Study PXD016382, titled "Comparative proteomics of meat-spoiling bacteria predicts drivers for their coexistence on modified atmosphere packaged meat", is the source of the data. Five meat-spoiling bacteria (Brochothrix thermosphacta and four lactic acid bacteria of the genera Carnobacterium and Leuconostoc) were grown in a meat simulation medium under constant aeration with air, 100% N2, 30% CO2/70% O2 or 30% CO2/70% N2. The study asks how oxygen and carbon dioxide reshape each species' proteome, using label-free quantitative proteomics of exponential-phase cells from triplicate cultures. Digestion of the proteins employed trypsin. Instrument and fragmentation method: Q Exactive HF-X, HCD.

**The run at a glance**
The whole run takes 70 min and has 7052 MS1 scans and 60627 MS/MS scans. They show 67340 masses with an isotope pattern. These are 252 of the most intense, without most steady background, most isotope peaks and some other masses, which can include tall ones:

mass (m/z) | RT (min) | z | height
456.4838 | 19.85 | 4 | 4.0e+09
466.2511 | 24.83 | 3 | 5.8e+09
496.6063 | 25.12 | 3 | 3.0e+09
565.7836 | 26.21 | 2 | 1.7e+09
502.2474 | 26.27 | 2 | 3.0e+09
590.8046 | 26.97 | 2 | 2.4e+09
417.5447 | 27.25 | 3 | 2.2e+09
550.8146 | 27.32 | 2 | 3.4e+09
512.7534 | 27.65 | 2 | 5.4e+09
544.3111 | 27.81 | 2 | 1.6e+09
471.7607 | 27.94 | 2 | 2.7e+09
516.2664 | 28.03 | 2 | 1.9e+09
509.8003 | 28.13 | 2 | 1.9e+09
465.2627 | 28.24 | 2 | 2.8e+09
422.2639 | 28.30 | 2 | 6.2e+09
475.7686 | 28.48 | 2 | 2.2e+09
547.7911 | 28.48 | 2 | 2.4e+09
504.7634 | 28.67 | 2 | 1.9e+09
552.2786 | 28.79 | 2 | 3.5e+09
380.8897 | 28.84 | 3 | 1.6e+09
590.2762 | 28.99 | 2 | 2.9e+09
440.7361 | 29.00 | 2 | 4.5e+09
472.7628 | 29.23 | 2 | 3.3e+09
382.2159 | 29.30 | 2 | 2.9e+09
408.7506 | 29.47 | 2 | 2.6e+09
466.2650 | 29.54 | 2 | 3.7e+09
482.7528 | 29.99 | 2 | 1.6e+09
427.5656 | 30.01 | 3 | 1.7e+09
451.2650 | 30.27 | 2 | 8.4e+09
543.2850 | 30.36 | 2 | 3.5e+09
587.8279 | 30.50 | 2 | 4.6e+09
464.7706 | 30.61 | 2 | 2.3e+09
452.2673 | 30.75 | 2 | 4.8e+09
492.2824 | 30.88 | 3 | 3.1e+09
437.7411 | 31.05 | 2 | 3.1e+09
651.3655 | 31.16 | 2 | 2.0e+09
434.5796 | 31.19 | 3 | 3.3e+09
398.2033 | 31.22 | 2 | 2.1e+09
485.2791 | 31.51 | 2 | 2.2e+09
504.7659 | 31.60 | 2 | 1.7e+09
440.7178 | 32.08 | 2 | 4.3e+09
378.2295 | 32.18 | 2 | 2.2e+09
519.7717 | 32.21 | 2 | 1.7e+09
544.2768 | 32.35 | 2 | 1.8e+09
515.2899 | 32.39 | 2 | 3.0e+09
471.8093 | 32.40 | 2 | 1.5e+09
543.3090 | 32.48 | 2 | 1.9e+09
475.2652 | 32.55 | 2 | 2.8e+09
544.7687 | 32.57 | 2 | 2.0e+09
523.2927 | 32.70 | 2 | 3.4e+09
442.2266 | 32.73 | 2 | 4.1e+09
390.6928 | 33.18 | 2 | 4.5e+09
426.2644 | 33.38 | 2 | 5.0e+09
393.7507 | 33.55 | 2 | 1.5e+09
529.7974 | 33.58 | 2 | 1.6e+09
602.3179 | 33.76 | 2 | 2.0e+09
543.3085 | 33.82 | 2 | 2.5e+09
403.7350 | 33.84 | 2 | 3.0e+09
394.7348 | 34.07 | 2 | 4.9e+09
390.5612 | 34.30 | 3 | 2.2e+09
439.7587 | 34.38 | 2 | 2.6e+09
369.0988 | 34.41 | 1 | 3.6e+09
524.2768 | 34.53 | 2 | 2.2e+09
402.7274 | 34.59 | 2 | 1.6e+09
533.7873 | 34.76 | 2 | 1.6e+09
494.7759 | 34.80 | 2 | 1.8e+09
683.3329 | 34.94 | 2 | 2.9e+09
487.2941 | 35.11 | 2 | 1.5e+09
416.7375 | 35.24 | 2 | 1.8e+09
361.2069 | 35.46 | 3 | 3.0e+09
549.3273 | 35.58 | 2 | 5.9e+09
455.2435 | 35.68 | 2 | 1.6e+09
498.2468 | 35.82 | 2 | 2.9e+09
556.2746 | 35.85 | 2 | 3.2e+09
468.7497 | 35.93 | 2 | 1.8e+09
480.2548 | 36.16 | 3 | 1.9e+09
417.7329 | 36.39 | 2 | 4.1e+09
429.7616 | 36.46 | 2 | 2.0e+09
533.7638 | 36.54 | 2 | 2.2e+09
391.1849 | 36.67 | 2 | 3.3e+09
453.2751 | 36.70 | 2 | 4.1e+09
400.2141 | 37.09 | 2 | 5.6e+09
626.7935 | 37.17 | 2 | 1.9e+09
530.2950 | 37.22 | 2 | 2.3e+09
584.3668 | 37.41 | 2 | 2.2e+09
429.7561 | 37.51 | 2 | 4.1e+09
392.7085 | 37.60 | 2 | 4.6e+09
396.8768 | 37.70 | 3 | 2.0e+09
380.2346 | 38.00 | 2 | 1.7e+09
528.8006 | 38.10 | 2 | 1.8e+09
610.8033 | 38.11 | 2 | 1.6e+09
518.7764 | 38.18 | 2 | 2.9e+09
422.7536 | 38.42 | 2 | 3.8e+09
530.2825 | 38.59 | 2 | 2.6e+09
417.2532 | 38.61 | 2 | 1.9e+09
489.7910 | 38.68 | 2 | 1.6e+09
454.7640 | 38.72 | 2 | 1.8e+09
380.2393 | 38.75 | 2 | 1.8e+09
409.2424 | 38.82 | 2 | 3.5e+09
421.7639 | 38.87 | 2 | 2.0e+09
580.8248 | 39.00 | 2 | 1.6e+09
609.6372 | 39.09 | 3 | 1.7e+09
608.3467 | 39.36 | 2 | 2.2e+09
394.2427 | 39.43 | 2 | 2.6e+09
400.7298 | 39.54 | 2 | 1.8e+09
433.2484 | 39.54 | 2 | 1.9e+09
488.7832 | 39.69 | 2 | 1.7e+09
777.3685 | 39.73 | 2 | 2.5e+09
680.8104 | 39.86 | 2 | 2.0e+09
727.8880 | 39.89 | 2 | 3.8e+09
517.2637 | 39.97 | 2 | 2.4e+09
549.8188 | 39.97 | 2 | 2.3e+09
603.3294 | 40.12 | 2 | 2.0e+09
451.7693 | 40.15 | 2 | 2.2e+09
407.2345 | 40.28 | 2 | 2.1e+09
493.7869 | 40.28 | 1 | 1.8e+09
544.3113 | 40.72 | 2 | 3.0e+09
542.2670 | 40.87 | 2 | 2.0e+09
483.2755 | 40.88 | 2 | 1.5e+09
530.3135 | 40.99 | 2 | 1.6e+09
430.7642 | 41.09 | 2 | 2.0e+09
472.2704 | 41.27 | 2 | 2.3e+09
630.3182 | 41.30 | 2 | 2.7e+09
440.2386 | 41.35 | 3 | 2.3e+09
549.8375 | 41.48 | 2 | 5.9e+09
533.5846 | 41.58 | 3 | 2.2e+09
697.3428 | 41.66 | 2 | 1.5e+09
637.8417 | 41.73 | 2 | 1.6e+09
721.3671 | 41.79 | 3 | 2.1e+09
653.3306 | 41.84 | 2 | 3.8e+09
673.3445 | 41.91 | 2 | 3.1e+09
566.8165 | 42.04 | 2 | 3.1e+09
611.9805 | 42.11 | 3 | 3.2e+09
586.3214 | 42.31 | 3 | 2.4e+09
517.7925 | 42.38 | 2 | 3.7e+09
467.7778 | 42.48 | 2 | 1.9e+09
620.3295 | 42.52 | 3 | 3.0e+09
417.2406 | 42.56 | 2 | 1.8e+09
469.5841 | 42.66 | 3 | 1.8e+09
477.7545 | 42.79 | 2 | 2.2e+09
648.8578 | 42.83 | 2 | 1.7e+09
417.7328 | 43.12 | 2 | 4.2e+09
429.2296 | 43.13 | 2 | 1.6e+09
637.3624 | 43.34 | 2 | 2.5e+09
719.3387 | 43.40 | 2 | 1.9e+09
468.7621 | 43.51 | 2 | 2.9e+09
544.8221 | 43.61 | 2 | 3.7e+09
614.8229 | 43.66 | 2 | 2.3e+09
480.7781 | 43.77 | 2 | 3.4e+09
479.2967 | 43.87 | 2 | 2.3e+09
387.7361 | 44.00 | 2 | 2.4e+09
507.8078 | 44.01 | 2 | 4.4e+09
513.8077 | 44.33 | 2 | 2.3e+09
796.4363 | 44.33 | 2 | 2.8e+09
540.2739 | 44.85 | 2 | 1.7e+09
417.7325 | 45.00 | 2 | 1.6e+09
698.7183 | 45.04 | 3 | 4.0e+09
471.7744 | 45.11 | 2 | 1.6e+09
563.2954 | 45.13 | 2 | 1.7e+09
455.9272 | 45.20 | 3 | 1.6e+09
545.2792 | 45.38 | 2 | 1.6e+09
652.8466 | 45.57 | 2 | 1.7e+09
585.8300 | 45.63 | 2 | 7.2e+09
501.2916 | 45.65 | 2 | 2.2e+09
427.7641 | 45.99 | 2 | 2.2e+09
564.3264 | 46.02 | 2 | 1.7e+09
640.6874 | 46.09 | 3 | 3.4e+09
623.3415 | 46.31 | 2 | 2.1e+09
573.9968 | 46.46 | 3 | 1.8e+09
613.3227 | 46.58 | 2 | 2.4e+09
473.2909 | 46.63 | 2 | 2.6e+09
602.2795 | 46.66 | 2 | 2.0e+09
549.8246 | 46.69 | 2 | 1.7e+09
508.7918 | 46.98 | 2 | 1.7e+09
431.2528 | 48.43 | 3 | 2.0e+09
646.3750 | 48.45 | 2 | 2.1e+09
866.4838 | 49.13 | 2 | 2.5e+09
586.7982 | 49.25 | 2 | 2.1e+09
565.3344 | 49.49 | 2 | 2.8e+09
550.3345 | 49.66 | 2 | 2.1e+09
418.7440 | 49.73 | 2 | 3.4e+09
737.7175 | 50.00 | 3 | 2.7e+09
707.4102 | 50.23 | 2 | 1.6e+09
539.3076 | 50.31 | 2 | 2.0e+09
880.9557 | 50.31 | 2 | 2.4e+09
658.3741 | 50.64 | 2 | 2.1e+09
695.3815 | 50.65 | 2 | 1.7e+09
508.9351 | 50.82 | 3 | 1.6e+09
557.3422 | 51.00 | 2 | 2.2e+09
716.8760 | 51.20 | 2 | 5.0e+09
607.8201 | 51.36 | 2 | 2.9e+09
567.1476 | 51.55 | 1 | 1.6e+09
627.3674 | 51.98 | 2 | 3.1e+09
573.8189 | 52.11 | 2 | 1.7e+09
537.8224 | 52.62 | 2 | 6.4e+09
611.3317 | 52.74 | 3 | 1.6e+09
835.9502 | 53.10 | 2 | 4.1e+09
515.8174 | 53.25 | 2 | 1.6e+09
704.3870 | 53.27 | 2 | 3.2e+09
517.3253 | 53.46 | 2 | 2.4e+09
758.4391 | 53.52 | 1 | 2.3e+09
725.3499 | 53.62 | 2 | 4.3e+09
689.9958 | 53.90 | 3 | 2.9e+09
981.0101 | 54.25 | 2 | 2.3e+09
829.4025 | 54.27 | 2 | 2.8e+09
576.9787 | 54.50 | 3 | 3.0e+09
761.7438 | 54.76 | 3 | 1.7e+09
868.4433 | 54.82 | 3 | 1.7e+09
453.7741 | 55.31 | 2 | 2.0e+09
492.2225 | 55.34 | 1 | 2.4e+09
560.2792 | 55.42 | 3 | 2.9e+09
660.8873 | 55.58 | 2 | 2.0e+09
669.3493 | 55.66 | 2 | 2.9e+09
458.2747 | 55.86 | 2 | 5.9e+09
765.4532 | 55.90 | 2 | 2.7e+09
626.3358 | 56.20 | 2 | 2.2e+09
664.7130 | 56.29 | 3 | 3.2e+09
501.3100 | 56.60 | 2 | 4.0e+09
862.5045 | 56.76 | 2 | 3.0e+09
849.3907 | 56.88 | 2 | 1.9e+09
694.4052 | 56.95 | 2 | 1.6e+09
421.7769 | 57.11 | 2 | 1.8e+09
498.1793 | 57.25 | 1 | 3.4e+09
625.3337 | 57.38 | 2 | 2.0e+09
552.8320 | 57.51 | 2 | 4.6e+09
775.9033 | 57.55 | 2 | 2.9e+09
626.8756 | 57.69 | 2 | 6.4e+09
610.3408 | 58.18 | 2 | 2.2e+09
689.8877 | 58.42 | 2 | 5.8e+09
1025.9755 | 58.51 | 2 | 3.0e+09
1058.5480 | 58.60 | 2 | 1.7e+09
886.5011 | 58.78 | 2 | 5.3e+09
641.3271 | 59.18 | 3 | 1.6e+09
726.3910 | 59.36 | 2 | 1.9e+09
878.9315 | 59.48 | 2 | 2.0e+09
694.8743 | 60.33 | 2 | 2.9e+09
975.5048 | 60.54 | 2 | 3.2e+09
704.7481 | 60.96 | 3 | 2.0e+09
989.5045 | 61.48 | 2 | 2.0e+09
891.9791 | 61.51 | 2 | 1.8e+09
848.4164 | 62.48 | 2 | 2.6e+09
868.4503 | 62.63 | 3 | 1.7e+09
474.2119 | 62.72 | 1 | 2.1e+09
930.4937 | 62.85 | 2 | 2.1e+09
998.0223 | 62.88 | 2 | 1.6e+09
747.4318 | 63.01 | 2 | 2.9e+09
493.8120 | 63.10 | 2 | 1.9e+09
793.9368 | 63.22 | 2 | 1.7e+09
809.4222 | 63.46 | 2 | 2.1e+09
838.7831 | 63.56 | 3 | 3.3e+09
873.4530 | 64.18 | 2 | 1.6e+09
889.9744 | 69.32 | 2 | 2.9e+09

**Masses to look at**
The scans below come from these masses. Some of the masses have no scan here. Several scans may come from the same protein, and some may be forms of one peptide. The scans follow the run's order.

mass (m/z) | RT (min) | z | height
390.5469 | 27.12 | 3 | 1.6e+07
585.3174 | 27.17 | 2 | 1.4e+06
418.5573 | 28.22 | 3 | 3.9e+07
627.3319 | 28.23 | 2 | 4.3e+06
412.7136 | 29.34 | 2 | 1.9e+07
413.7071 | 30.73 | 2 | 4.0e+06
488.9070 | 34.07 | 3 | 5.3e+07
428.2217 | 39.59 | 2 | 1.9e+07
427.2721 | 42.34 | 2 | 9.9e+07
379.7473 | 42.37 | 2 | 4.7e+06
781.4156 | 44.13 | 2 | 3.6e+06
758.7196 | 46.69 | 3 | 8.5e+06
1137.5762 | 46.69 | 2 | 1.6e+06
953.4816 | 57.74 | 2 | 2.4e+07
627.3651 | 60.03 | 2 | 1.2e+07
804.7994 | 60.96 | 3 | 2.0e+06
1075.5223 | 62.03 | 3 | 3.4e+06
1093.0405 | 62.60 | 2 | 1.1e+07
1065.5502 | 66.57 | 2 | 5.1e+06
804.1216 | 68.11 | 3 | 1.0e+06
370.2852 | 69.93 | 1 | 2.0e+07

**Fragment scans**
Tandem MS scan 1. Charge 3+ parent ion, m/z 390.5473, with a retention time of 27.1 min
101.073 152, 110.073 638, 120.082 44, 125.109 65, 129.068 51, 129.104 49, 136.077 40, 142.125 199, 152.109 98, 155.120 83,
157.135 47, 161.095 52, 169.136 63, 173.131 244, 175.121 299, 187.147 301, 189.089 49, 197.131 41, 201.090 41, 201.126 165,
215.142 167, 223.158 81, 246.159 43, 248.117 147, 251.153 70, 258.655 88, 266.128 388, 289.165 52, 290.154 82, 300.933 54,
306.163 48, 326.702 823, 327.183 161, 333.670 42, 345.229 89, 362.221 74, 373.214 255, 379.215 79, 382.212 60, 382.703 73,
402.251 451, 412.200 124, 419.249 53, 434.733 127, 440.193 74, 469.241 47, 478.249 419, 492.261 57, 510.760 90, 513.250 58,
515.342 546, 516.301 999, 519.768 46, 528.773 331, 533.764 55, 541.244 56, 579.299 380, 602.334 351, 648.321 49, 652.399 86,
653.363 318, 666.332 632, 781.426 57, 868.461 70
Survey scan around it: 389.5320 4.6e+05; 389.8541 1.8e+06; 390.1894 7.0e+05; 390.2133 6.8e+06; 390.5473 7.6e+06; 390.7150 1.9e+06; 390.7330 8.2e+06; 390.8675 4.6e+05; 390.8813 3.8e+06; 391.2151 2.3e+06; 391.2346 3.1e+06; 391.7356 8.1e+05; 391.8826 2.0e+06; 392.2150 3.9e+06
First choice: LTSSQHPIMR
Reliability: confident
Source protein: PucR family transcriptional regulator ligand-binding domain-containing protein (KII88_07620, A0AB35G0S5)
Assignments: 101.073 (Q immonium), 110.073 (H immonium), 175.121 (y1), 187.147 (a2), 197.131 (b2-H2O), 215.142 (b2), 258.655 (y4++), 306.163 (y2), 327.183 (y5++), 382.703 (y6-NH3++), 419.249 (y3), 434.733 (y7++), 440.193 (SSQH internal), 469.241 (y8-H2O++), 478.249 (y8++), 516.301 (y4), 519.768 (y9-H2O++), 528.773 (y9++), 653.363 (y5), 781.426 (y6), 868.461 (y7)

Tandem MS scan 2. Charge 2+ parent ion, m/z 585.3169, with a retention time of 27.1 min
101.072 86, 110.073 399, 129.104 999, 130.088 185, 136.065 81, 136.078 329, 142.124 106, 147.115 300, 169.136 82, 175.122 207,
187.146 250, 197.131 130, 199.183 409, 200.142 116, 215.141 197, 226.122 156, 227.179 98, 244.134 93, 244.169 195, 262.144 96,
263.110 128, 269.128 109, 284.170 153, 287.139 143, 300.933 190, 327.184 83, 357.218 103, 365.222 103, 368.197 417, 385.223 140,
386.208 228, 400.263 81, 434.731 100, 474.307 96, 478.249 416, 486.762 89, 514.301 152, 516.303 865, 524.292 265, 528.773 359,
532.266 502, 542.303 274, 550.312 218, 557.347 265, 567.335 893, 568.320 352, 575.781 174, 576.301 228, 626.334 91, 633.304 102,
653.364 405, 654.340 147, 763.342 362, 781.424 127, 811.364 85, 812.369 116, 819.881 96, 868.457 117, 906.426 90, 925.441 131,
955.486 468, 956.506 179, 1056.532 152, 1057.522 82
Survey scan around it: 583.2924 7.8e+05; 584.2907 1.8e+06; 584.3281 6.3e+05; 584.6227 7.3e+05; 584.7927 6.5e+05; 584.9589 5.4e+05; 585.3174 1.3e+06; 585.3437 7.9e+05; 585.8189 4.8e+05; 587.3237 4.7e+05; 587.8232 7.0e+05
Same neutral mass as scan 1, in a different charge state and at about the same time. The peaks in common include scan 1's y4, y5, y5++, y6, y7, y7++, y8++ and y9++.
First choice: LTSSQHPIMR
Reliability: confident
Source protein: PucR family transcriptional regulator ligand-binding domain-containing protein (KII88_07620, A0AB35G0S5)
Assignments: 101.072 (Q immonium), 110.073 (H immonium), 175.122 (y1), 187.146 (a2), 197.131 (b2-H2O), 215.141 (b2), 327.184 (y5++), 434.731 (y7++), 478.249 (y8++), 516.303 (y4), 528.773 (y9++), 653.364 (y5), 781.424 (y6), 868.457 (y7), 955.486 (y8), 1056.532 (y9)

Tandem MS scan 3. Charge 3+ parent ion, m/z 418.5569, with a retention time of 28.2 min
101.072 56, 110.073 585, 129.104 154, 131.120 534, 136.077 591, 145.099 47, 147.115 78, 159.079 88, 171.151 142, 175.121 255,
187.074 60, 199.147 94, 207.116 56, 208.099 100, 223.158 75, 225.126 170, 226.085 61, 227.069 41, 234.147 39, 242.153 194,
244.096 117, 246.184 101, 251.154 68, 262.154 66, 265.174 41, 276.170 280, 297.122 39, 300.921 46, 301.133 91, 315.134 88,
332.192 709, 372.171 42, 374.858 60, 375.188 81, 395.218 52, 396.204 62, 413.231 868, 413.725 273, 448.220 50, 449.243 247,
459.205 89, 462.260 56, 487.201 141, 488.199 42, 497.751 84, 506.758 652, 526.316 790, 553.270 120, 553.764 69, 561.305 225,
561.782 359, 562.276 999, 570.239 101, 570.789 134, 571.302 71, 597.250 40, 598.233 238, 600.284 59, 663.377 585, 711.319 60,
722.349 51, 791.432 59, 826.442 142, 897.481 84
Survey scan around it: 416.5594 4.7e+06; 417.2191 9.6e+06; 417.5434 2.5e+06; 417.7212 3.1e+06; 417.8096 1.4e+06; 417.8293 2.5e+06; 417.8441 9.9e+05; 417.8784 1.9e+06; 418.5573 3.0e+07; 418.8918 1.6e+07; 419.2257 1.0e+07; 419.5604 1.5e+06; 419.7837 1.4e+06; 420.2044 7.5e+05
First choice: LQDAYHIHTR
Reliability: confident
Source protein: Class I SAM-dependent RNA methyltransferase (KII88_07510, A0AB35G0R3)
Assignments: 101.072 (Q immonium), 110.073 (H immonium), 136.077 (Y immonium), 159.079 (DA-CO internal), 175.121 (y1), 187.074 (DA internal), 207.116 (y3++), 223.158 (HI-CO internal), 225.126 (b2-NH3), 242.153 (b2), 244.096 (QD internal), 251.154 (HI internal), 276.170 (y2), 301.133 (YH internal), 315.134 (QDA internal), 332.192 (y5++), 372.171 (AYH internal), 395.218 (y3-H2O), 396.204 (y3-NH3), 413.231 (y3), 413.725 (y6++), 449.243 (y7++), 487.201 (DAYH internal), 497.751 (y8-H2O++), 506.758 (y8++), 526.316 (y4), 561.782 (y9-H2O++), 562.276 (y9-NH3++), 570.789 (y9++), 663.377 (y5), 711.319 (b6-NH3), 826.442 (y6), 897.481 (y7)

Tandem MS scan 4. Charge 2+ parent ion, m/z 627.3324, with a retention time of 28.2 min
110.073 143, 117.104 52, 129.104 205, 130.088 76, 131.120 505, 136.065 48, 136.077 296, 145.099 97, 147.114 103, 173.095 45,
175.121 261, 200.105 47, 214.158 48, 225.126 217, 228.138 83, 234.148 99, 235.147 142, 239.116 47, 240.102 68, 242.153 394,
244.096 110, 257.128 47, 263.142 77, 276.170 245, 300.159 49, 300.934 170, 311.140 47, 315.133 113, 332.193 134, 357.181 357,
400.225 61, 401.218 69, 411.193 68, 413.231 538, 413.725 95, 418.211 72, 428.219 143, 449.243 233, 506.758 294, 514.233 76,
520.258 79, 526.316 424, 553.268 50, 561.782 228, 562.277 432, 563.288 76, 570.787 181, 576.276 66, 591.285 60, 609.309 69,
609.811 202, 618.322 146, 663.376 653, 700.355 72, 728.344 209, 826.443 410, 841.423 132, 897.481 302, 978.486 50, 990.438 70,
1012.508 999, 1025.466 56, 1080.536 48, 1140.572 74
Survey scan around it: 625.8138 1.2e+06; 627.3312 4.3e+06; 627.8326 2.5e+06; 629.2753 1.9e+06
Same neutral mass as scan 3, in a different charge state and at about the same time. Shared peaks include that scan's y5, y5++, y6, y6++, y7, y7++, y8++ and y9++.
First choice: LQDAYHIHTR
Reliability: confident
Source protein: Class I SAM-dependent RNA methyltransferase (KII88_07510, A0AB35G0R3)
Assignments: 110.073 (H immonium), 136.077 (Y immonium), 175.121 (y1), 214.158 (a2), 225.126 (b2-NH3), 239.116 (HT internal), 242.153 (b2), 244.096 (QD internal), 276.170 (y2), 315.133 (QDA internal), 332.193 (y5++), 357.181 (b3), 400.225 (a4), 411.193 (b4-NH3), 413.231 (y3), 413.725 (y6++), 428.219 (b4), 449.243 (y7++), 506.758 (y8++), 526.316 (y4), 561.782 (y9-H2O++), 562.277 (y9-NH3++), 563.288 (a5), 570.787 (y9++), 591.285 (b5), 618.322 (p-H2O++), 663.376 (y5), 700.355 (a6), 728.344 (b6), 826.443 (y6), 841.423 (b7), 897.481 (y7), 978.486 (b8), 1012.508 (y8), 1140.572 (y9)

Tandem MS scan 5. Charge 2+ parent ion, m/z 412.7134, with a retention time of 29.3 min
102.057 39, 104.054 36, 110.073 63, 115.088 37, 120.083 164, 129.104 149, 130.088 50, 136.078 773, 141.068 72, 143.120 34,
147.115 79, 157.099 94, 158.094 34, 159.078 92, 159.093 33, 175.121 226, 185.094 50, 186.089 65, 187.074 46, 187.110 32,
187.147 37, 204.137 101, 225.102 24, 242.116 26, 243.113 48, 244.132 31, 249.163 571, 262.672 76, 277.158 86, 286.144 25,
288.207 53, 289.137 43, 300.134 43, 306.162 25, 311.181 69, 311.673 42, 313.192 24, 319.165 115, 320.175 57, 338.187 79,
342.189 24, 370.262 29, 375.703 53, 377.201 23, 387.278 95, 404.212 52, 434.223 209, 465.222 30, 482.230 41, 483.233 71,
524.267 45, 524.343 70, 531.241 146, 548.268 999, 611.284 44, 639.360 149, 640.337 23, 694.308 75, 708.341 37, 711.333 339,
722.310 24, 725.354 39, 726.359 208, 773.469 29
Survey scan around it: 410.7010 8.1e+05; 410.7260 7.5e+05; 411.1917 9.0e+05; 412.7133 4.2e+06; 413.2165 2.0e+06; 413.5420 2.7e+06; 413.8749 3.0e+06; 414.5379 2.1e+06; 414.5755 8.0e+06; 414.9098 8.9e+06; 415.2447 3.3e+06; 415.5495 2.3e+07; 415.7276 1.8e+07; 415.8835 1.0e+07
First choice: LYNGAMR
Reliability: confident
Source protein: Class I SAM-dependent RNA methyltransferase (KII88_07510, A0AB35G0R3)
Assignments: 104.054 (M immonium), 136.078 (Y immonium), 158.094 (y1-NH3), 175.121 (y1), 243.113 (NGA internal), 249.163 (a2), 277.158 (b2), 289.137 (y2-NH3), 306.162 (y2), 377.201 (y3), 434.223 (y4), 531.241 (y5-NH3), 548.268 (y5), 694.308 (y6-NH3), 711.333 (y6)

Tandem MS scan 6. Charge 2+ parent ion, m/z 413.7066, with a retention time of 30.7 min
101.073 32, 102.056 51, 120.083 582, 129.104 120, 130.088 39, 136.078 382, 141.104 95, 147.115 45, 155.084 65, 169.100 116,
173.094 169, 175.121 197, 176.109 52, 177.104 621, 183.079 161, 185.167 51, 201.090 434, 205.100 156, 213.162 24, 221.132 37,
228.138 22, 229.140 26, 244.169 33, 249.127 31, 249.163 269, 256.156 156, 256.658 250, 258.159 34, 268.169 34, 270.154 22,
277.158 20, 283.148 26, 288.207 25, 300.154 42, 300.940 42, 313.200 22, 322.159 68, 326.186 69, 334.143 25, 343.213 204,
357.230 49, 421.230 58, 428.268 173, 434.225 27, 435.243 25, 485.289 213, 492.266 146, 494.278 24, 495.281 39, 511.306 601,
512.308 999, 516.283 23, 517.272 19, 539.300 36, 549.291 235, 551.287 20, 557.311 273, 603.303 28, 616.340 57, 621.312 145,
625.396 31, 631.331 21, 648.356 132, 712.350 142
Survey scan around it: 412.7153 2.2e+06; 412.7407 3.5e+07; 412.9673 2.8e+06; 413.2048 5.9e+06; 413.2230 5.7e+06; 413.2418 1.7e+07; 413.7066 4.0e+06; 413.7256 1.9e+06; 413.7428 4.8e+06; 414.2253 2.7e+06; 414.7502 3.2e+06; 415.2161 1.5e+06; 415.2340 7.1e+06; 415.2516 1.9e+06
First choice: GFEAVM[+15.9949]R with an M+1 precursor
Reliability: leaning
Source protein: Protein-export membrane protein SecG (secG, A0AB35FXL0), if the peptide is right
Assignments: 102.056 (E immonium), 120.083 (F immonium), 175.121 (y1), 177.104 (a2), 205.100 (b2), 258.159 (y2-CH4SO), 322.159 (y2), 334.143 (b3), 357.230 (y3-CH4SO), 421.230 (y3), 428.268 (y4-CH4SO), 492.266 (y4), 557.311 (y5-CH4SO), 603.303 (y5-H2O), 621.312 (y5)

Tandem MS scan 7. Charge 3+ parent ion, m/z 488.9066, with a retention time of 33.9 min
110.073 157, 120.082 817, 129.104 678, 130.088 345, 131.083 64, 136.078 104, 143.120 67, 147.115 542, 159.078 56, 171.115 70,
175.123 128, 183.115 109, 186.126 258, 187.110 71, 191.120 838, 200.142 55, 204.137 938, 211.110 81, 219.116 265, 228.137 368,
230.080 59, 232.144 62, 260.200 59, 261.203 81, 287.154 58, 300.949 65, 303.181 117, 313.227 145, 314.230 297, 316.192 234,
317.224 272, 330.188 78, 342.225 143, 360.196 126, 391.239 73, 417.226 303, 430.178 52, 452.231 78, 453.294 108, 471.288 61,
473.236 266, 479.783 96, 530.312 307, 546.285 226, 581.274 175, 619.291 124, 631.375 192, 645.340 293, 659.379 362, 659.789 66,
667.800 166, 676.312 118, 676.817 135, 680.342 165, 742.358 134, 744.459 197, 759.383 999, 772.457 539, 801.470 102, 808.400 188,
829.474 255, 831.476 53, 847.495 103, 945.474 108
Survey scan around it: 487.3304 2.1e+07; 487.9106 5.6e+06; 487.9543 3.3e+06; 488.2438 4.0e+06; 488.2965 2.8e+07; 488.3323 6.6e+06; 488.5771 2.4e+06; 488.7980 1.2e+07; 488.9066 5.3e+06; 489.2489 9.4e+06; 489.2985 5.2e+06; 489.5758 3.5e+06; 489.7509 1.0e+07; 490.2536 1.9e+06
First choice: LNYEHQVENYR
Reliability: fairly confident
Source protein: Class I SAM-dependent RNA methyltransferase (KII88_07510, A0AB35G0R3)
Assignments: 110.073 (H immonium), 136.078 (Y immonium), 175.123 (y1), 200.142 (a2), 211.110 (b2-NH3), 228.137 (b2), 452.231 (y3), 473.236 (y7++), 581.274 (y4), 619.291 (y9++), 667.800 (y10-NH3++), 676.312 (y10++), 676.817 (y10++ 13C), 680.342 (y5), 808.400 (y6)
Probably co-isolated: AFNDLNAGR, 2+, precursor 489.25. Ions: 219.116 (b2), 232.144 (y2), 303.181 (y3), 417.226 (y4), 530.312 (y5), 645.340 (y6), 759.383 (y7)

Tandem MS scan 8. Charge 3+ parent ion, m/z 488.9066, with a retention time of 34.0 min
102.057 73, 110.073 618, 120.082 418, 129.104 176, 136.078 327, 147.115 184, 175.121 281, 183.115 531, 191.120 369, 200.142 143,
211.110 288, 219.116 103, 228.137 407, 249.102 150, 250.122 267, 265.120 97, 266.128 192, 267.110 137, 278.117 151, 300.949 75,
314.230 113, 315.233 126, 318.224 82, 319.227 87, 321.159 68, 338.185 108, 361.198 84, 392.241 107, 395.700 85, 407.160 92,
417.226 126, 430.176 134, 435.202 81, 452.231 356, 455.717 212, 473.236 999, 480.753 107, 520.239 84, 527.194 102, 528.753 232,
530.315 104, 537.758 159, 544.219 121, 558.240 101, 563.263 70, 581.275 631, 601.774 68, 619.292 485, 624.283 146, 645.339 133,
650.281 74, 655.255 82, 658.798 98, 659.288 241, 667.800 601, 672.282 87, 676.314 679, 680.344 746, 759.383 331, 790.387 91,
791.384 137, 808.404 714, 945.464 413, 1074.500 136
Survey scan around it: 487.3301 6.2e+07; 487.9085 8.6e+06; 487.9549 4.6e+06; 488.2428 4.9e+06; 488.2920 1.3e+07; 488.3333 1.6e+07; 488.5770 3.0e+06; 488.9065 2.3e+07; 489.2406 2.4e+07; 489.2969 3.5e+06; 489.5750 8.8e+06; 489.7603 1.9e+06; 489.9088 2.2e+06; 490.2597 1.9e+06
Same precursor as scan 7 and at about the same time. Shared peaks include scan 7's y1, y3, y4, y5, y6, y7++, y9++ and y10++.
First choice: LNYEHQVENYR
Reliability: confident
Source protein: Class I SAM-dependent RNA methyltransferase (KII88_07510, A0AB35G0R3)
Assignments: 102.057 (E immonium), 110.073 (H immonium), 136.078 (Y immonium), 175.121 (y1), 200.142 (a2), 211.110 (b2-NH3), 228.137 (b2), 249.102 (EH-H2O internal), 250.122 (NY-CO internal), 266.128 (HQ internal), 267.110 (EH internal), 278.117 (NY internal), 321.159 (y2-NH3), 338.185 (y2), 395.700 (y6-H2O++), 407.160 (NYE internal), 430.176 (YEH internal), 435.202 (y3-NH3), 452.231 (y3), 473.236 (y7++), 528.753 (y8-H2O++), 537.758 (y8++), 544.219 (NYEH internal), 558.240 (YEHQ internal), 563.263 (y4-H2O), 581.275 (y4), 619.292 (y9++), 667.800 (y10-NH3++), 676.314 (y10++), 680.344 (y5), 790.387 (y6-H2O), 791.384 (y6-NH3), 808.404 (y6), 945.464 (y7), 1074.500 (y8)

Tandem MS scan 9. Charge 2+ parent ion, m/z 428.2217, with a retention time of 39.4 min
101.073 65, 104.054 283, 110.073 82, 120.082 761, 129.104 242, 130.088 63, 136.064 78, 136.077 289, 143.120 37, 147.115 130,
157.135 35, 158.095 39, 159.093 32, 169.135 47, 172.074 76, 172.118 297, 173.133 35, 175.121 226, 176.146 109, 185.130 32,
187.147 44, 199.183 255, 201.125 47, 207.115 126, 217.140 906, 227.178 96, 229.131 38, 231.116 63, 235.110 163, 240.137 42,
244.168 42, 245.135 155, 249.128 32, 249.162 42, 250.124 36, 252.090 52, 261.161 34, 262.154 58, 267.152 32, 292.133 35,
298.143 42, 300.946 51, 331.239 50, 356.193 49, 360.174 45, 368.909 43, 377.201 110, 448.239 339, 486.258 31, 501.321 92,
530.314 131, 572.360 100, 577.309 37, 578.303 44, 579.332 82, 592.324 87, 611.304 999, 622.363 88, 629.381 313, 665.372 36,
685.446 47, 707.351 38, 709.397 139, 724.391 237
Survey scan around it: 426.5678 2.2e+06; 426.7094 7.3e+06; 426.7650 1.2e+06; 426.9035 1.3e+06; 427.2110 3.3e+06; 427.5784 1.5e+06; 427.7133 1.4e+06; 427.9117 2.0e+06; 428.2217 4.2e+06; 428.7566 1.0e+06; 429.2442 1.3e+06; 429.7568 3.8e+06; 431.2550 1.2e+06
First choice: MLYAMAR
Reliability: confident
Source protein: Amino acid permease (KII88_08615, A0AB35G1A6)
Assignments: 104.054 (M immonium), 136.077 (Y immonium), 158.095 (y1-NH3), 175.121 (y1), 207.115 (YA-CO internal), 217.140 (a2), 229.131 (y2-NH3), 235.110 (YA internal), 245.135 (b2), 360.174 (y3-NH3), 377.201 (y3), 448.239 (y4), 611.304 (y5), 724.391 (y6)

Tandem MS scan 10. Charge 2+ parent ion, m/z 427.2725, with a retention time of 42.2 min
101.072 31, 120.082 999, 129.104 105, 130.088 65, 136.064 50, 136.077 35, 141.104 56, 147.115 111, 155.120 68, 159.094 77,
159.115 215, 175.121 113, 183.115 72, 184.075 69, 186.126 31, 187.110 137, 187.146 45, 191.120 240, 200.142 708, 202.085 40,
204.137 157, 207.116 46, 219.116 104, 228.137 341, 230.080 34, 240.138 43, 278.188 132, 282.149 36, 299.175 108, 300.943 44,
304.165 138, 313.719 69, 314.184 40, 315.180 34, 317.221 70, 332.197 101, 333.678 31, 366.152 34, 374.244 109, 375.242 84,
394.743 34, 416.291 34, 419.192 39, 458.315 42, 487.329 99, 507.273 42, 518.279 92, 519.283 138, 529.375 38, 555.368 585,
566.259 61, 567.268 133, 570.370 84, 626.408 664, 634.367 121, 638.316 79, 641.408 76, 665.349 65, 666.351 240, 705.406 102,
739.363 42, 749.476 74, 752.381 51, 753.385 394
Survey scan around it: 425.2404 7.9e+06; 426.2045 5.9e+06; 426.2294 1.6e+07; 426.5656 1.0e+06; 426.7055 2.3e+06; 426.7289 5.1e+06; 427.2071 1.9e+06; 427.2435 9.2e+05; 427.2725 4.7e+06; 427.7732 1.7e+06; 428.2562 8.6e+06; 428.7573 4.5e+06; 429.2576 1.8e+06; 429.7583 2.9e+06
First choice: NIAPGLIR
Reliability: fairly confident
Source protein: Class I SAM-dependent RNA methyltransferase (KII88_07510, A0AB35G0R3)
Assignments: 175.121 (y1), 200.142 (a2), 228.137 (b2), 278.188 (y5++), 282.149 (b3-NH3), 299.175 (b3), 458.315 (y4), 555.368 (y5), 626.408 (y6)
Probably co-isolated: FAM[+15.9949]IGLGK, 2+, precursor 426.74. Ions: 147.115 (y1), 204.137 (y2), 219.116 (b2), 317.221 (y3), 366.152 (b3), 374.244 (y4), 487.329 (y5), 634.367 (y6), 705.406 (y7)

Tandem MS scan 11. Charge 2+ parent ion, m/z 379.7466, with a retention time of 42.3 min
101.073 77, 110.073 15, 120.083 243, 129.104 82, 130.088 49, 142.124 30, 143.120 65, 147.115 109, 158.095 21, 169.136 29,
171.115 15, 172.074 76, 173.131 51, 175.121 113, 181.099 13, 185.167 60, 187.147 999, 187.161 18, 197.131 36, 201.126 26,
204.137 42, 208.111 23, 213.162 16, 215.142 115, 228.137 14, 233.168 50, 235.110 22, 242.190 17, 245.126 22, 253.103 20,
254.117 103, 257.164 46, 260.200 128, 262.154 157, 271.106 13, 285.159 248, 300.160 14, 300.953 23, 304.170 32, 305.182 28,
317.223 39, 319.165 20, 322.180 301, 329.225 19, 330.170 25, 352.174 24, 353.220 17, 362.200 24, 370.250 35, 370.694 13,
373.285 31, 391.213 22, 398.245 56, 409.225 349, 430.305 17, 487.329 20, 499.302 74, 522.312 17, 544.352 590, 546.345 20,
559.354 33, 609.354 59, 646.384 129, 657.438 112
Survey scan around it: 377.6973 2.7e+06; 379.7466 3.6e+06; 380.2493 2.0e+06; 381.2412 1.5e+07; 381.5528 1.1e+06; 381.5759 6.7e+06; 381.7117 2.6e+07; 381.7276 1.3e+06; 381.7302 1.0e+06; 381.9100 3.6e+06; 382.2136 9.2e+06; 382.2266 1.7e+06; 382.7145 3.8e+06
First choice: TLGNILK
Reliability: confident
Source protein: PucR family transcriptional regulator ligand-binding domain-containing protein (KII88_07620, A0AB35G0S5)
Assignments: 129.104 (y1-H2O), 130.088 (y1-NH3), 143.120 (LG-CO internal), 147.115 (y1), 171.115 (LG internal), 172.074 (GN internal), 187.147 (a2), 197.131 (b2-H2O), 215.142 (b2), 228.137 (NI internal), 242.190 (y2-H2O), 260.200 (y2), 285.159 (LGN internal), 329.225 (y6++), 373.285 (y3), 398.245 (LGNI internal), 487.329 (y4), 544.352 (y5), 657.438 (y6)

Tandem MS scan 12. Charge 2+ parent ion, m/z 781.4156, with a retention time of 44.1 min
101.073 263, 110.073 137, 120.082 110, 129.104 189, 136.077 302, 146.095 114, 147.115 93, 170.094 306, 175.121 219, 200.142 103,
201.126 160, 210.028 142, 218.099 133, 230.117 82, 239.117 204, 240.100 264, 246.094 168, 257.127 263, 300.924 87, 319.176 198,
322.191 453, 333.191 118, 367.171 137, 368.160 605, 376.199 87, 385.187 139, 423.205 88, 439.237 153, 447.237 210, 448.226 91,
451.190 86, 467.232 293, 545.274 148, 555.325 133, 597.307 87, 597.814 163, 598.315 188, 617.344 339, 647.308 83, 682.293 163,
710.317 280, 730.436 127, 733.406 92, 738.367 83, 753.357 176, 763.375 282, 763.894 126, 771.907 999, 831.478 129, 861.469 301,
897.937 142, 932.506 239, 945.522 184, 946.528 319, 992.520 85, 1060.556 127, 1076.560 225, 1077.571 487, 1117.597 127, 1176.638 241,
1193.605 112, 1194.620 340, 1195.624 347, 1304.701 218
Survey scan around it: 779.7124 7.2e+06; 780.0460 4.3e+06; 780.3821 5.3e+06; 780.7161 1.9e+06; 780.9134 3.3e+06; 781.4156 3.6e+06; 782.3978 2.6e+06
First choice: QQQVMNTLGLANSR with an M+2 precursor
Reliability: confident
Source protein: PucR family transcriptional regulator ligand-binding domain-containing protein (KII88_07620, A0AB35G0S5)
Assignments: 101.073 (a1), 175.121 (y1), 239.117 (b2-H2O), 240.100 (b2-NH3), 257.127 (b2), 368.160 (b3-NH3), 376.199 (y3), 385.187 (b3), 447.237 (y4), 467.232 (b4-NH3), 617.344 (y6), 730.436 (y7), 831.478 (y8), 945.522 (y9), 946.528 (y9 13C), 1076.560 (y10), 1077.571 (y10 13C)

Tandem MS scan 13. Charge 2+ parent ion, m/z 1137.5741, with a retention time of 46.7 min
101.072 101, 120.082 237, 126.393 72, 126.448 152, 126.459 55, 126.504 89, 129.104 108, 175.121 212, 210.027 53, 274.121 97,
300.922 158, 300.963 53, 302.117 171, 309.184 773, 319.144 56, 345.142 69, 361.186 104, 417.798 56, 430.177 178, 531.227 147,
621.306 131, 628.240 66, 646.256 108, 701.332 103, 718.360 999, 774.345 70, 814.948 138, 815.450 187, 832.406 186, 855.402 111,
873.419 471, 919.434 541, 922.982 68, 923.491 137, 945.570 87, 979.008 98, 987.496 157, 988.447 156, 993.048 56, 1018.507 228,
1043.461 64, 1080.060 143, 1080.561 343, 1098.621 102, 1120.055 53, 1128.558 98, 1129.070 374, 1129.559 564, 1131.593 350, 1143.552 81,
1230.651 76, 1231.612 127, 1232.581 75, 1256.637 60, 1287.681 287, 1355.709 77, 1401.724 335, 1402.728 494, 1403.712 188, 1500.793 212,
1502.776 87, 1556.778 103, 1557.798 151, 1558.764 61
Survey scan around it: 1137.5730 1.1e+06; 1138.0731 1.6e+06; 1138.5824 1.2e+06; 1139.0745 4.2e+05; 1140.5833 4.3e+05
First choice: DWQTDKVNGVLVSNPPYGER
Reliability: confident
Source protein: Class I SAM-dependent RNA methyltransferase (KII88_07510, A0AB35G0R3)
Assignments: 101.072 (Q immonium), 175.121 (y1), 274.121 (a2), 302.117 (b2), 345.142 (QTD internal), 361.186 (y3), 430.177 (b3), 531.227 (b4), 621.306 (y5), 628.240 (b5-H2O), 646.256 (b5), 701.332 (y6-NH3), 718.360 (y6), 774.345 (b6), 814.948 (y15++), 815.450 (y15++ 13C), 832.406 (y7), 855.402 (b7-H2O), 873.419 (b7), 919.434 (y8), 922.982 (y17++), 923.491 (y17++ 13C), 1018.507 (y9), 1080.060 (y19++), 1080.561 (y19++ 13C), 1128.558 (p-H2O++), 1129.070 (p-NH3++), 1131.593 (y10), 1143.552 (b10), 1230.651 (y11), 1256.637 (b11), 1287.681 (y12), 1355.709 (b12), 1401.724 (y13), 1402.728 (y13 13C), 1500.793 (y14), 1556.778 (b14)

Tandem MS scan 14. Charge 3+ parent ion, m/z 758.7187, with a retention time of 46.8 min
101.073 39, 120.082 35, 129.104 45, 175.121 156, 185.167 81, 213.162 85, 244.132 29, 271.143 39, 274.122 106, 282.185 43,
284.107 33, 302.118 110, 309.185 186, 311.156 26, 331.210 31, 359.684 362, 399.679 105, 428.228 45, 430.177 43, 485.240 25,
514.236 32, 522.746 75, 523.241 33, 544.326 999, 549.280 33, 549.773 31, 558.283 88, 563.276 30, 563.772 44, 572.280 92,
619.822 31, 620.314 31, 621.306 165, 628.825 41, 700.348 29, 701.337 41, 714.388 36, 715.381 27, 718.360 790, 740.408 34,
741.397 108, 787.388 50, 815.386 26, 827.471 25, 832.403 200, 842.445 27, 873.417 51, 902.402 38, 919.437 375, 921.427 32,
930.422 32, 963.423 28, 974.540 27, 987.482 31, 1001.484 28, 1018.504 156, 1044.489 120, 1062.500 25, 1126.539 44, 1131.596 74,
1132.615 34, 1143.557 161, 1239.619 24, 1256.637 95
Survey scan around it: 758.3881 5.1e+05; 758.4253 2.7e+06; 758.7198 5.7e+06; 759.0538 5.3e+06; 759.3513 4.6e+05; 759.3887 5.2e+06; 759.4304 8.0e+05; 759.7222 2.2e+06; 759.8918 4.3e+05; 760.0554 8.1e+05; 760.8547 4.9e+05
Same neutral mass as scan 13, in a different charge state and at about the same time. The peaks in common include scan 13's b11, y1, y5, y6, y7, y8, y9 and y10.
First choice: DWQTDKVNGVLVSNPPYGER
Reliability: confident
Source protein: Class I SAM-dependent RNA methyltransferase (KII88_07510, A0AB35G0R3)
Assignments: 101.073 (Q immonium), 175.121 (y1), 185.167 (VL-CO internal), 213.162 (VL internal), 244.132 (DK internal), 271.143 (VNG internal), 274.122 (a2), 284.107 (b2-H2O), 302.118 (b2), 311.156 (y5++), 359.684 (y6++), 430.177 (b3), 514.236 (b9-NH3++), 522.746 (b9++), 563.276 (b10-H2O++), 563.772 (b10-NH3++), 572.280 (b10++), 619.822 (b11-H2O++), 620.314 (b11-NH3++), 621.306 (y5), 628.825 (b11++), 700.348 (y6-H2O), 701.337 (y6-NH3), 718.360 (y6), 832.403 (y7), 873.417 (b7), 902.402 (y8-NH3), 919.437 (y8), 1001.484 (y9-NH3), 1018.504 (y9), 1044.489 (b9), 1126.539 (b10-NH3), 1131.596 (y10), 1143.557 (b10), 1239.619 (b11-NH3), 1256.637 (b11)

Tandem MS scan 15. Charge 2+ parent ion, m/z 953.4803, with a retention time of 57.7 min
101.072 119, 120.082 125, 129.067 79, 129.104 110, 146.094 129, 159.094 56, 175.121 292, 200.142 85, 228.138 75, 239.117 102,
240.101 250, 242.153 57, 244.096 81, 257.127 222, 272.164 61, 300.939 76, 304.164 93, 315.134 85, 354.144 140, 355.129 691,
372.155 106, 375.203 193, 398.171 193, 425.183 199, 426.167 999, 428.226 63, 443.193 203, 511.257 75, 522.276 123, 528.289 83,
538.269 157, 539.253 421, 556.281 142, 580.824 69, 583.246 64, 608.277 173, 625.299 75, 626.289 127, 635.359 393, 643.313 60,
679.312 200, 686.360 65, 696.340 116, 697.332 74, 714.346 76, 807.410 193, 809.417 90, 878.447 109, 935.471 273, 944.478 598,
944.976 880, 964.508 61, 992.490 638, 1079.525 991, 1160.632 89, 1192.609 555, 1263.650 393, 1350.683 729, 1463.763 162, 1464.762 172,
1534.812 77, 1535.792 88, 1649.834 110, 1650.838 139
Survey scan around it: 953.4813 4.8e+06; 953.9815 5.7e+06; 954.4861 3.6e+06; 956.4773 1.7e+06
First choice: QQDALSALSGGAGDLFAER
Reliability: confident
Source protein: Protein-export membrane protein SecG (secG, A0AB35FXL0)
Assignments: 101.072 (a1), 120.082 (F immonium), 129.067 (GA internal), 175.121 (y1), 239.117 (b2-H2O), 240.101 (b2-NH3), 244.096 (QD internal), 257.127 (b2), 272.164 (ALS internal), 304.164 (y2), 315.134 (QDA internal), 354.144 (b3-H2O), 355.129 (b3-NH3), 372.155 (b3), 375.203 (y3), 425.183 (b4-H2O), 426.167 (b4-NH3), 443.193 (b4), 522.276 (y4), 538.269 (b5-H2O), 539.253 (b5-NH3), 556.281 (b5), 625.299 (b6-H2O), 626.289 (b6-NH3), 635.359 (y5), 643.313 (b6), 686.360 (a7), 696.340 (b7-H2O), 714.346 (b7), 807.410 (y7), 878.447 (y8), 935.471 (y9), 944.478 (p-H2O++), 944.976 (p-H2O++ 13C), 992.490 (y10), 1079.525 (y11), 1192.609 (y12), 1263.650 (y13), 1350.683 (y14), 1463.763 (y15), 1464.762 (y15 13C), 1534.812 (y16), 1649.834 (y17), 1650.838 (y17 13C)

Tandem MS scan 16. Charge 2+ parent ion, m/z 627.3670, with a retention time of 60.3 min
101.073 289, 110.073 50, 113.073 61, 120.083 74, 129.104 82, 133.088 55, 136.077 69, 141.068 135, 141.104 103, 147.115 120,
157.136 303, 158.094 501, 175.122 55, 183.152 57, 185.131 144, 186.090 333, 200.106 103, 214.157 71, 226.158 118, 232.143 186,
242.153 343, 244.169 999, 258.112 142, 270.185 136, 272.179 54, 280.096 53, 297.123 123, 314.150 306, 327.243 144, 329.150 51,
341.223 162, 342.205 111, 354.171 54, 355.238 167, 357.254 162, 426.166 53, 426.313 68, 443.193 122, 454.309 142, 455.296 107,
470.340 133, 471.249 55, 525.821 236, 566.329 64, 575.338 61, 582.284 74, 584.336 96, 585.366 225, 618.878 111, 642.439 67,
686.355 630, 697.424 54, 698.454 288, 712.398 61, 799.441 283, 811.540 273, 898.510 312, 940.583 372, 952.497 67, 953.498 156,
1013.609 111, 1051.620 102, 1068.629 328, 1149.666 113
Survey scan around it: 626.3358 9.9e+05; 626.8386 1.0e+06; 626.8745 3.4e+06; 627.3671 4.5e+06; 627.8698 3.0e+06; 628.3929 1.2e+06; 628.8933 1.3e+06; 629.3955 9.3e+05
First choice: NAQELLDLLPK
Reliability: confident
Source protein: PucR family transcriptional regulator ligand-binding domain-containing protein (KII88_07620, A0AB35G0S5)
Assignments: 101.073 (Q immonium), 129.104 (y1-H2O), 147.115 (y1), 158.094 (a2), 186.090 (b2), 200.106 (AQ internal), 226.158 (y2-H2O), 244.169 (y2), 258.112 (QE internal), 297.123 (b3-NH3), 314.150 (b3), 329.150 (AQE internal), 342.205 (LLD internal), 357.254 (y3), 426.166 (b4-NH3), 443.193 (b4), 470.340 (y4), 471.249 (ELLD internal), 525.821 (y9-H2O++), 585.366 (y5), 698.454 (y6), 811.540 (y7), 940.583 (y8), 1051.620 (y9-NH3)
Probably co-isolated: AIGLVIPELDGR, 2+, precursor 626.87. Ions: 175.122 (y1), 185.131 (b2), 232.143 (y2), 242.153 (b3), 355.238 (b4), 454.309 (b5), 686.355 (y6), 799.441 (y7), 898.510 (y8)

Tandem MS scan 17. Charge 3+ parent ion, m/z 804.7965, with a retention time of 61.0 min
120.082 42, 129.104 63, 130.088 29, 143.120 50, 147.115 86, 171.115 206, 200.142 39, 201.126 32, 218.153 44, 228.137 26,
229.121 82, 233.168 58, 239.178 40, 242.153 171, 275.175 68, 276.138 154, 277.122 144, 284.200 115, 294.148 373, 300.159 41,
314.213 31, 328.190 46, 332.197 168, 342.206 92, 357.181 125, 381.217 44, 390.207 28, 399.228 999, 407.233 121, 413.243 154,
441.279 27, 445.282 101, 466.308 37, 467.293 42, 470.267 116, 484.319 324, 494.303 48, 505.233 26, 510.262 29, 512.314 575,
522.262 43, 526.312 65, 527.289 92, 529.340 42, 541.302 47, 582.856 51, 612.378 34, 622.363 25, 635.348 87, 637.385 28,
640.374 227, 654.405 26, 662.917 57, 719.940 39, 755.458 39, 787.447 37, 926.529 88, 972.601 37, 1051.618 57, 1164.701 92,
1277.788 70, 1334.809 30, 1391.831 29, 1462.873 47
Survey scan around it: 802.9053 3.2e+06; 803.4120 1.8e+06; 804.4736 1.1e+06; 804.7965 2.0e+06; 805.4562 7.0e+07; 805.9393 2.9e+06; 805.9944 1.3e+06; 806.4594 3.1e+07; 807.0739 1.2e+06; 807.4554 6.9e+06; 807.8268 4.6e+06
First choice: no peptide assigned

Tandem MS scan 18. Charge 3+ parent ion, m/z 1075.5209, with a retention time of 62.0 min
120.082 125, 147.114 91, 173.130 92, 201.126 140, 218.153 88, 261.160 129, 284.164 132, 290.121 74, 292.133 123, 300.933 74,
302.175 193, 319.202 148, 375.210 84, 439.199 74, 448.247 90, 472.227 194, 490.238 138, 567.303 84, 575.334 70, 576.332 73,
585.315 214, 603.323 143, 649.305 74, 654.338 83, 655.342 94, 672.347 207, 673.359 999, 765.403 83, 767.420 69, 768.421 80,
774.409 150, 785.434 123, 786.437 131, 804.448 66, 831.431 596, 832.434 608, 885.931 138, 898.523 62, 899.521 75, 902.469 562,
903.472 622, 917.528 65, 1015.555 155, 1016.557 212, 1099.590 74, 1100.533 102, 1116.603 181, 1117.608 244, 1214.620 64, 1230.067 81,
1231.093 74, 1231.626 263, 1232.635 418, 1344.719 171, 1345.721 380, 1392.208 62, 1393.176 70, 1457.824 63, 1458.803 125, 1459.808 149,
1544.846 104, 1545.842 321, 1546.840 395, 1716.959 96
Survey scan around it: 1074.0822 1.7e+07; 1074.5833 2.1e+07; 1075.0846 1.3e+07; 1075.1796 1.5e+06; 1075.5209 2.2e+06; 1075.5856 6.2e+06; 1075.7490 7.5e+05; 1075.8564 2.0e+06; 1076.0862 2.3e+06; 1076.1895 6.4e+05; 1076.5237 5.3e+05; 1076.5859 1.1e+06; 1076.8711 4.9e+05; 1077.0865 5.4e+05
First choice: SGFFLNVMQGGLSDPAIDNYLHDENIDNK with an M+1 precursor
Reliability: fairly confident
Source protein: PucR family transcriptional regulator ligand-binding domain-containing protein (KII88_07620, A0AB35G0S5)
Assignments: 120.082 (F immonium), 147.114 (y1), 261.160 (y2), 292.133 (b3), 439.199 (b4), 603.323 (y5), 649.305 (b6-NH3), 765.403 (b7), 885.931 (y15++), 1100.533 (y20++), 1230.067 (y22++), 1393.176 (y25++)

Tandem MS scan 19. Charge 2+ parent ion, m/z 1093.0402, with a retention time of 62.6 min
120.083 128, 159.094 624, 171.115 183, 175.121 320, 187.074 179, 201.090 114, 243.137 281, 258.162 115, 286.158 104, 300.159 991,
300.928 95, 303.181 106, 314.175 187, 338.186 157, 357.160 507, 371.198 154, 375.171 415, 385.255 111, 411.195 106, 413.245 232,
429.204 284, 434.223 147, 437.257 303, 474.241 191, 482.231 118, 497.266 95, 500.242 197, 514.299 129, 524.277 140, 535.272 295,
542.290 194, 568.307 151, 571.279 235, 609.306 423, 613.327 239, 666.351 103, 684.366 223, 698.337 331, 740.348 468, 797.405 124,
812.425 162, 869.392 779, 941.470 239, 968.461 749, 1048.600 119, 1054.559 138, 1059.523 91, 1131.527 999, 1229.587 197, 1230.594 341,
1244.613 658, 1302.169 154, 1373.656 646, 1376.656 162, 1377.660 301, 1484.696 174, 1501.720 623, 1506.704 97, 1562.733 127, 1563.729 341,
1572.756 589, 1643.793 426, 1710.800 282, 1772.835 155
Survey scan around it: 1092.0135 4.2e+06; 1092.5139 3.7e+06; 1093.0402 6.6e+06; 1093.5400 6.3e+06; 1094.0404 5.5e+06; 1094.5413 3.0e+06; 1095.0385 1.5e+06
First choice: LGELEAAQELYVEMGDVYR
Reliability: confident
Source protein: Class I SAM-dependent RNA methyltransferase (KII88_07510, A0AB35G0R3)
Assignments: 171.115 (b2), 175.121 (y1), 187.074 (GE internal), 201.090 (EA internal), 243.137 (EL internal), 300.159 (b3), 314.175 (LEA internal), 338.186 (y2), 371.198 (QEL internal), 413.245 (b4), 429.204 (GELE internal), 437.257 (y3), 524.277 (b5-H2O), 542.290 (b5), 609.306 (y5), 613.327 (b6), 666.351 (b7-H2O), 684.366 (b7), 740.348 (y6), 812.425 (b8), 869.392 (y7), 941.470 (b9), 968.461 (y8), 1054.559 (b10), 1131.527 (y9), 1244.613 (y10), 1373.656 (y11), 1484.696 (y12-NH3), 1501.720 (y12), 1572.756 (y13), 1643.793 (y14), 1772.835 (y15)
Probably co-isolated: TSWVFGEFGNNFVYTMQR, 2+, precursor 1092.02. Ions: 303.181 (y2), 375.171 (b3), 434.223 (y3), 474.241 (b4), 535.272 (y4), 698.337 (y5), 797.405 (y6), 1229.587 (y10), 1376.656 (y11), 1562.733 (y13)

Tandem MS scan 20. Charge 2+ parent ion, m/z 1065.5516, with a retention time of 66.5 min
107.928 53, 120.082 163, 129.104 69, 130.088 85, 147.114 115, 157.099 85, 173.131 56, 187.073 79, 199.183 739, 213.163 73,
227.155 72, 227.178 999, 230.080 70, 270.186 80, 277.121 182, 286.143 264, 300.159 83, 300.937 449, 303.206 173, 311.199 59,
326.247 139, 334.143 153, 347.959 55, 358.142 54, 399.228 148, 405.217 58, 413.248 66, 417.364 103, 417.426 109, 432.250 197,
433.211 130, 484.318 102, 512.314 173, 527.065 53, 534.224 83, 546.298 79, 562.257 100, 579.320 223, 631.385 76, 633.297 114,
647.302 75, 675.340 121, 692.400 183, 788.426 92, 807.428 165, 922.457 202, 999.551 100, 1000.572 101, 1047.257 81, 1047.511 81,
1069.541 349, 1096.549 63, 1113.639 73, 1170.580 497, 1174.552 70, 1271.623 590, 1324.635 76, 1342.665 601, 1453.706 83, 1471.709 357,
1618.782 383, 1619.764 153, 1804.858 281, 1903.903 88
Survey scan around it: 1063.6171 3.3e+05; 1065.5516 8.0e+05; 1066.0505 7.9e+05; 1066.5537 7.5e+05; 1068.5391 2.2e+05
First choice: IIVGEFEATTFDDLFEGVK
Reliability: confident
Source protein: Class I SAM-dependent RNA methyltransferase (KII88_07510, A0AB35G0R3)
Assignments: 120.082 (F immonium), 129.104 (y1-H2O), 130.088 (y1-NH3), 147.114 (y1), 157.099 (VG internal), 187.073 (GE internal), 199.183 (a2), 213.163 (IV internal), 227.178 (b2), 270.186 (IVG internal), 277.121 (EF internal), 286.143 (VGE internal), 303.206 (y3), 326.247 (b3), 334.143 (GEF internal), 399.228 (IVGE internal), 432.250 (y4), 433.211 (VGEF internal), 484.318 (a5), 512.314 (b5), 579.320 (y5), 692.400 (y6), 788.426 (b7), 807.428 (y7), 922.457 (y8), 1069.541 (y9), 1170.580 (y10), 1271.623 (y11), 1342.665 (y12), 1453.706 (y13-H2O), 1471.709 (y13), 1618.782 (y14), 1804.858 (y16), 1903.903 (y17)

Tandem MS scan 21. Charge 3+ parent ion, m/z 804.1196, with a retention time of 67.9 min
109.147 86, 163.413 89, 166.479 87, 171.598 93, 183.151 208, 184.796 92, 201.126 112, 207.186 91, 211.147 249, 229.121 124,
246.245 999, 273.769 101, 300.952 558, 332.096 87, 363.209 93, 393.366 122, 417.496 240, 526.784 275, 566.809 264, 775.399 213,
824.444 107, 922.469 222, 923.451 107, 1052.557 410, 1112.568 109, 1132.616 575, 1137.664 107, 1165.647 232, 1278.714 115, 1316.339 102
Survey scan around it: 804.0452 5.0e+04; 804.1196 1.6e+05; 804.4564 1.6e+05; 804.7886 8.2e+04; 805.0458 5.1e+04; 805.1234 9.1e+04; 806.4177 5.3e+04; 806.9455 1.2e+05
First choice: IAFNHQIIDILPIFSALNENK
Reliability: fairly confident
Source protein: PucR family transcriptional regulator ligand-binding domain-containing protein (KII88_07620, A0AB35G0S5)
Assignments: 526.784 (b9++), 566.809 (y10++), 775.399 (y7), 824.444 (b7), 922.469 (y8), 1052.557 (b9), 1132.616 (y10), 1165.647 (b10), 1278.714 (b11)

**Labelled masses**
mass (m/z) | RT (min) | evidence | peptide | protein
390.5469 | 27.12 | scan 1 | LTSSQHPIMR | PucR family transcriptional regulator ligand-binding domain-containing protein (A0AB35G0S5)
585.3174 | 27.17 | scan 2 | LTSSQHPIMR | PucR family transcriptional regulator ligand-binding domain-containing protein (A0AB35G0S5)
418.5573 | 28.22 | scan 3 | LQDAYHIHTR | Class I SAM-dependent RNA methyltransferase (A0AB35G0R3)
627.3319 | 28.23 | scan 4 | LQDAYHIHTR | Class I SAM-dependent RNA methyltransferase (A0AB35G0R3)
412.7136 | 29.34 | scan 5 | LYNGAMR | Class I SAM-dependent RNA methyltransferase (A0AB35G0R3)
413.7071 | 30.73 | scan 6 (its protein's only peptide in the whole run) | GFEAVM[+15.9949]R with an M+1 precursor (uncertain) | secG, if the peptide is right (rests on one peptide)
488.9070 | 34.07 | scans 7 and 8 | LNYEHQVENYR | Class I SAM-dependent RNA methyltransferase (A0AB35G0R3)
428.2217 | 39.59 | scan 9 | MLYAMAR | Amino acid permease (A0AB35G1A6)
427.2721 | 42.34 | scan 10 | NIAPGLIR | Class I SAM-dependent RNA methyltransferase (A0AB35G0R3)
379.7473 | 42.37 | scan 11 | TLGNILK | PucR family transcriptional regulator ligand-binding domain-containing protein (A0AB35G0S5)
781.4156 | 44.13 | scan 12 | QQQVMNTLGLANSR with an M+2 precursor | PucR family transcriptional regulator ligand-binding domain-containing protein (A0AB35G0S5)
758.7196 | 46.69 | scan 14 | DWQTDKVNGVLVSNPPYGER | Class I SAM-dependent RNA methyltransferase (A0AB35G0R3)
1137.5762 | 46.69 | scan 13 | DWQTDKVNGVLVSNPPYGER | Class I SAM-dependent RNA methyltransferase (A0AB35G0R3)
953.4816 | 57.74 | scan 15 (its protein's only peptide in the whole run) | QQDALSALSGGAGDLFAER | secG (rests on one peptide)
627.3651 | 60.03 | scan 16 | NAQELLDLLPK | PucR family transcriptional regulator ligand-binding domain-containing protein (A0AB35G0S5)
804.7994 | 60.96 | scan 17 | unknown | -
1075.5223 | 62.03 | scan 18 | SGFFLNVMQGGLSDPAIDNYLHDENIDNK with an M+1 precursor | PucR family transcriptional regulator ligand-binding domain-containing protein (A0AB35G0S5)
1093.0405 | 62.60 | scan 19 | LGELEAAQELYVEMGDVYR | Class I SAM-dependent RNA methyltransferase (A0AB35G0R3)
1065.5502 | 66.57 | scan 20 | IIVGEFEATTFDDLFEGVK | Class I SAM-dependent RNA methyltransferase (A0AB35G0R3)
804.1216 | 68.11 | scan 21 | IAFNHQIIDILPIFSALNENK | PucR family transcriptional regulator ligand-binding domain-containing protein (A0AB35G0S5)
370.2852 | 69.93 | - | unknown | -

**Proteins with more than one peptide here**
- Scans 1, 2, 11, 12, 16, 18 and 21: 6 peptides of PucR family transcriptional regulator ligand-binding domain-containing protein (KII88_07620, A0AB35G0S5). These scans cover residues 211-231, 251-264, 277-305, 412-421, 426-436 and 446-452 of its 515 residues.
- Scans 3, 4, 5, 7, 8, 10, 13, 14, 19 and 20: 7 peptides of Class I SAM-dependent RNA methyltransferase (KII88_07510, A0AB35G0R3). These scans cover residues 26-36, 61-79, 122-131, 215-222, 291-329 and 359-365 of its 377 residues.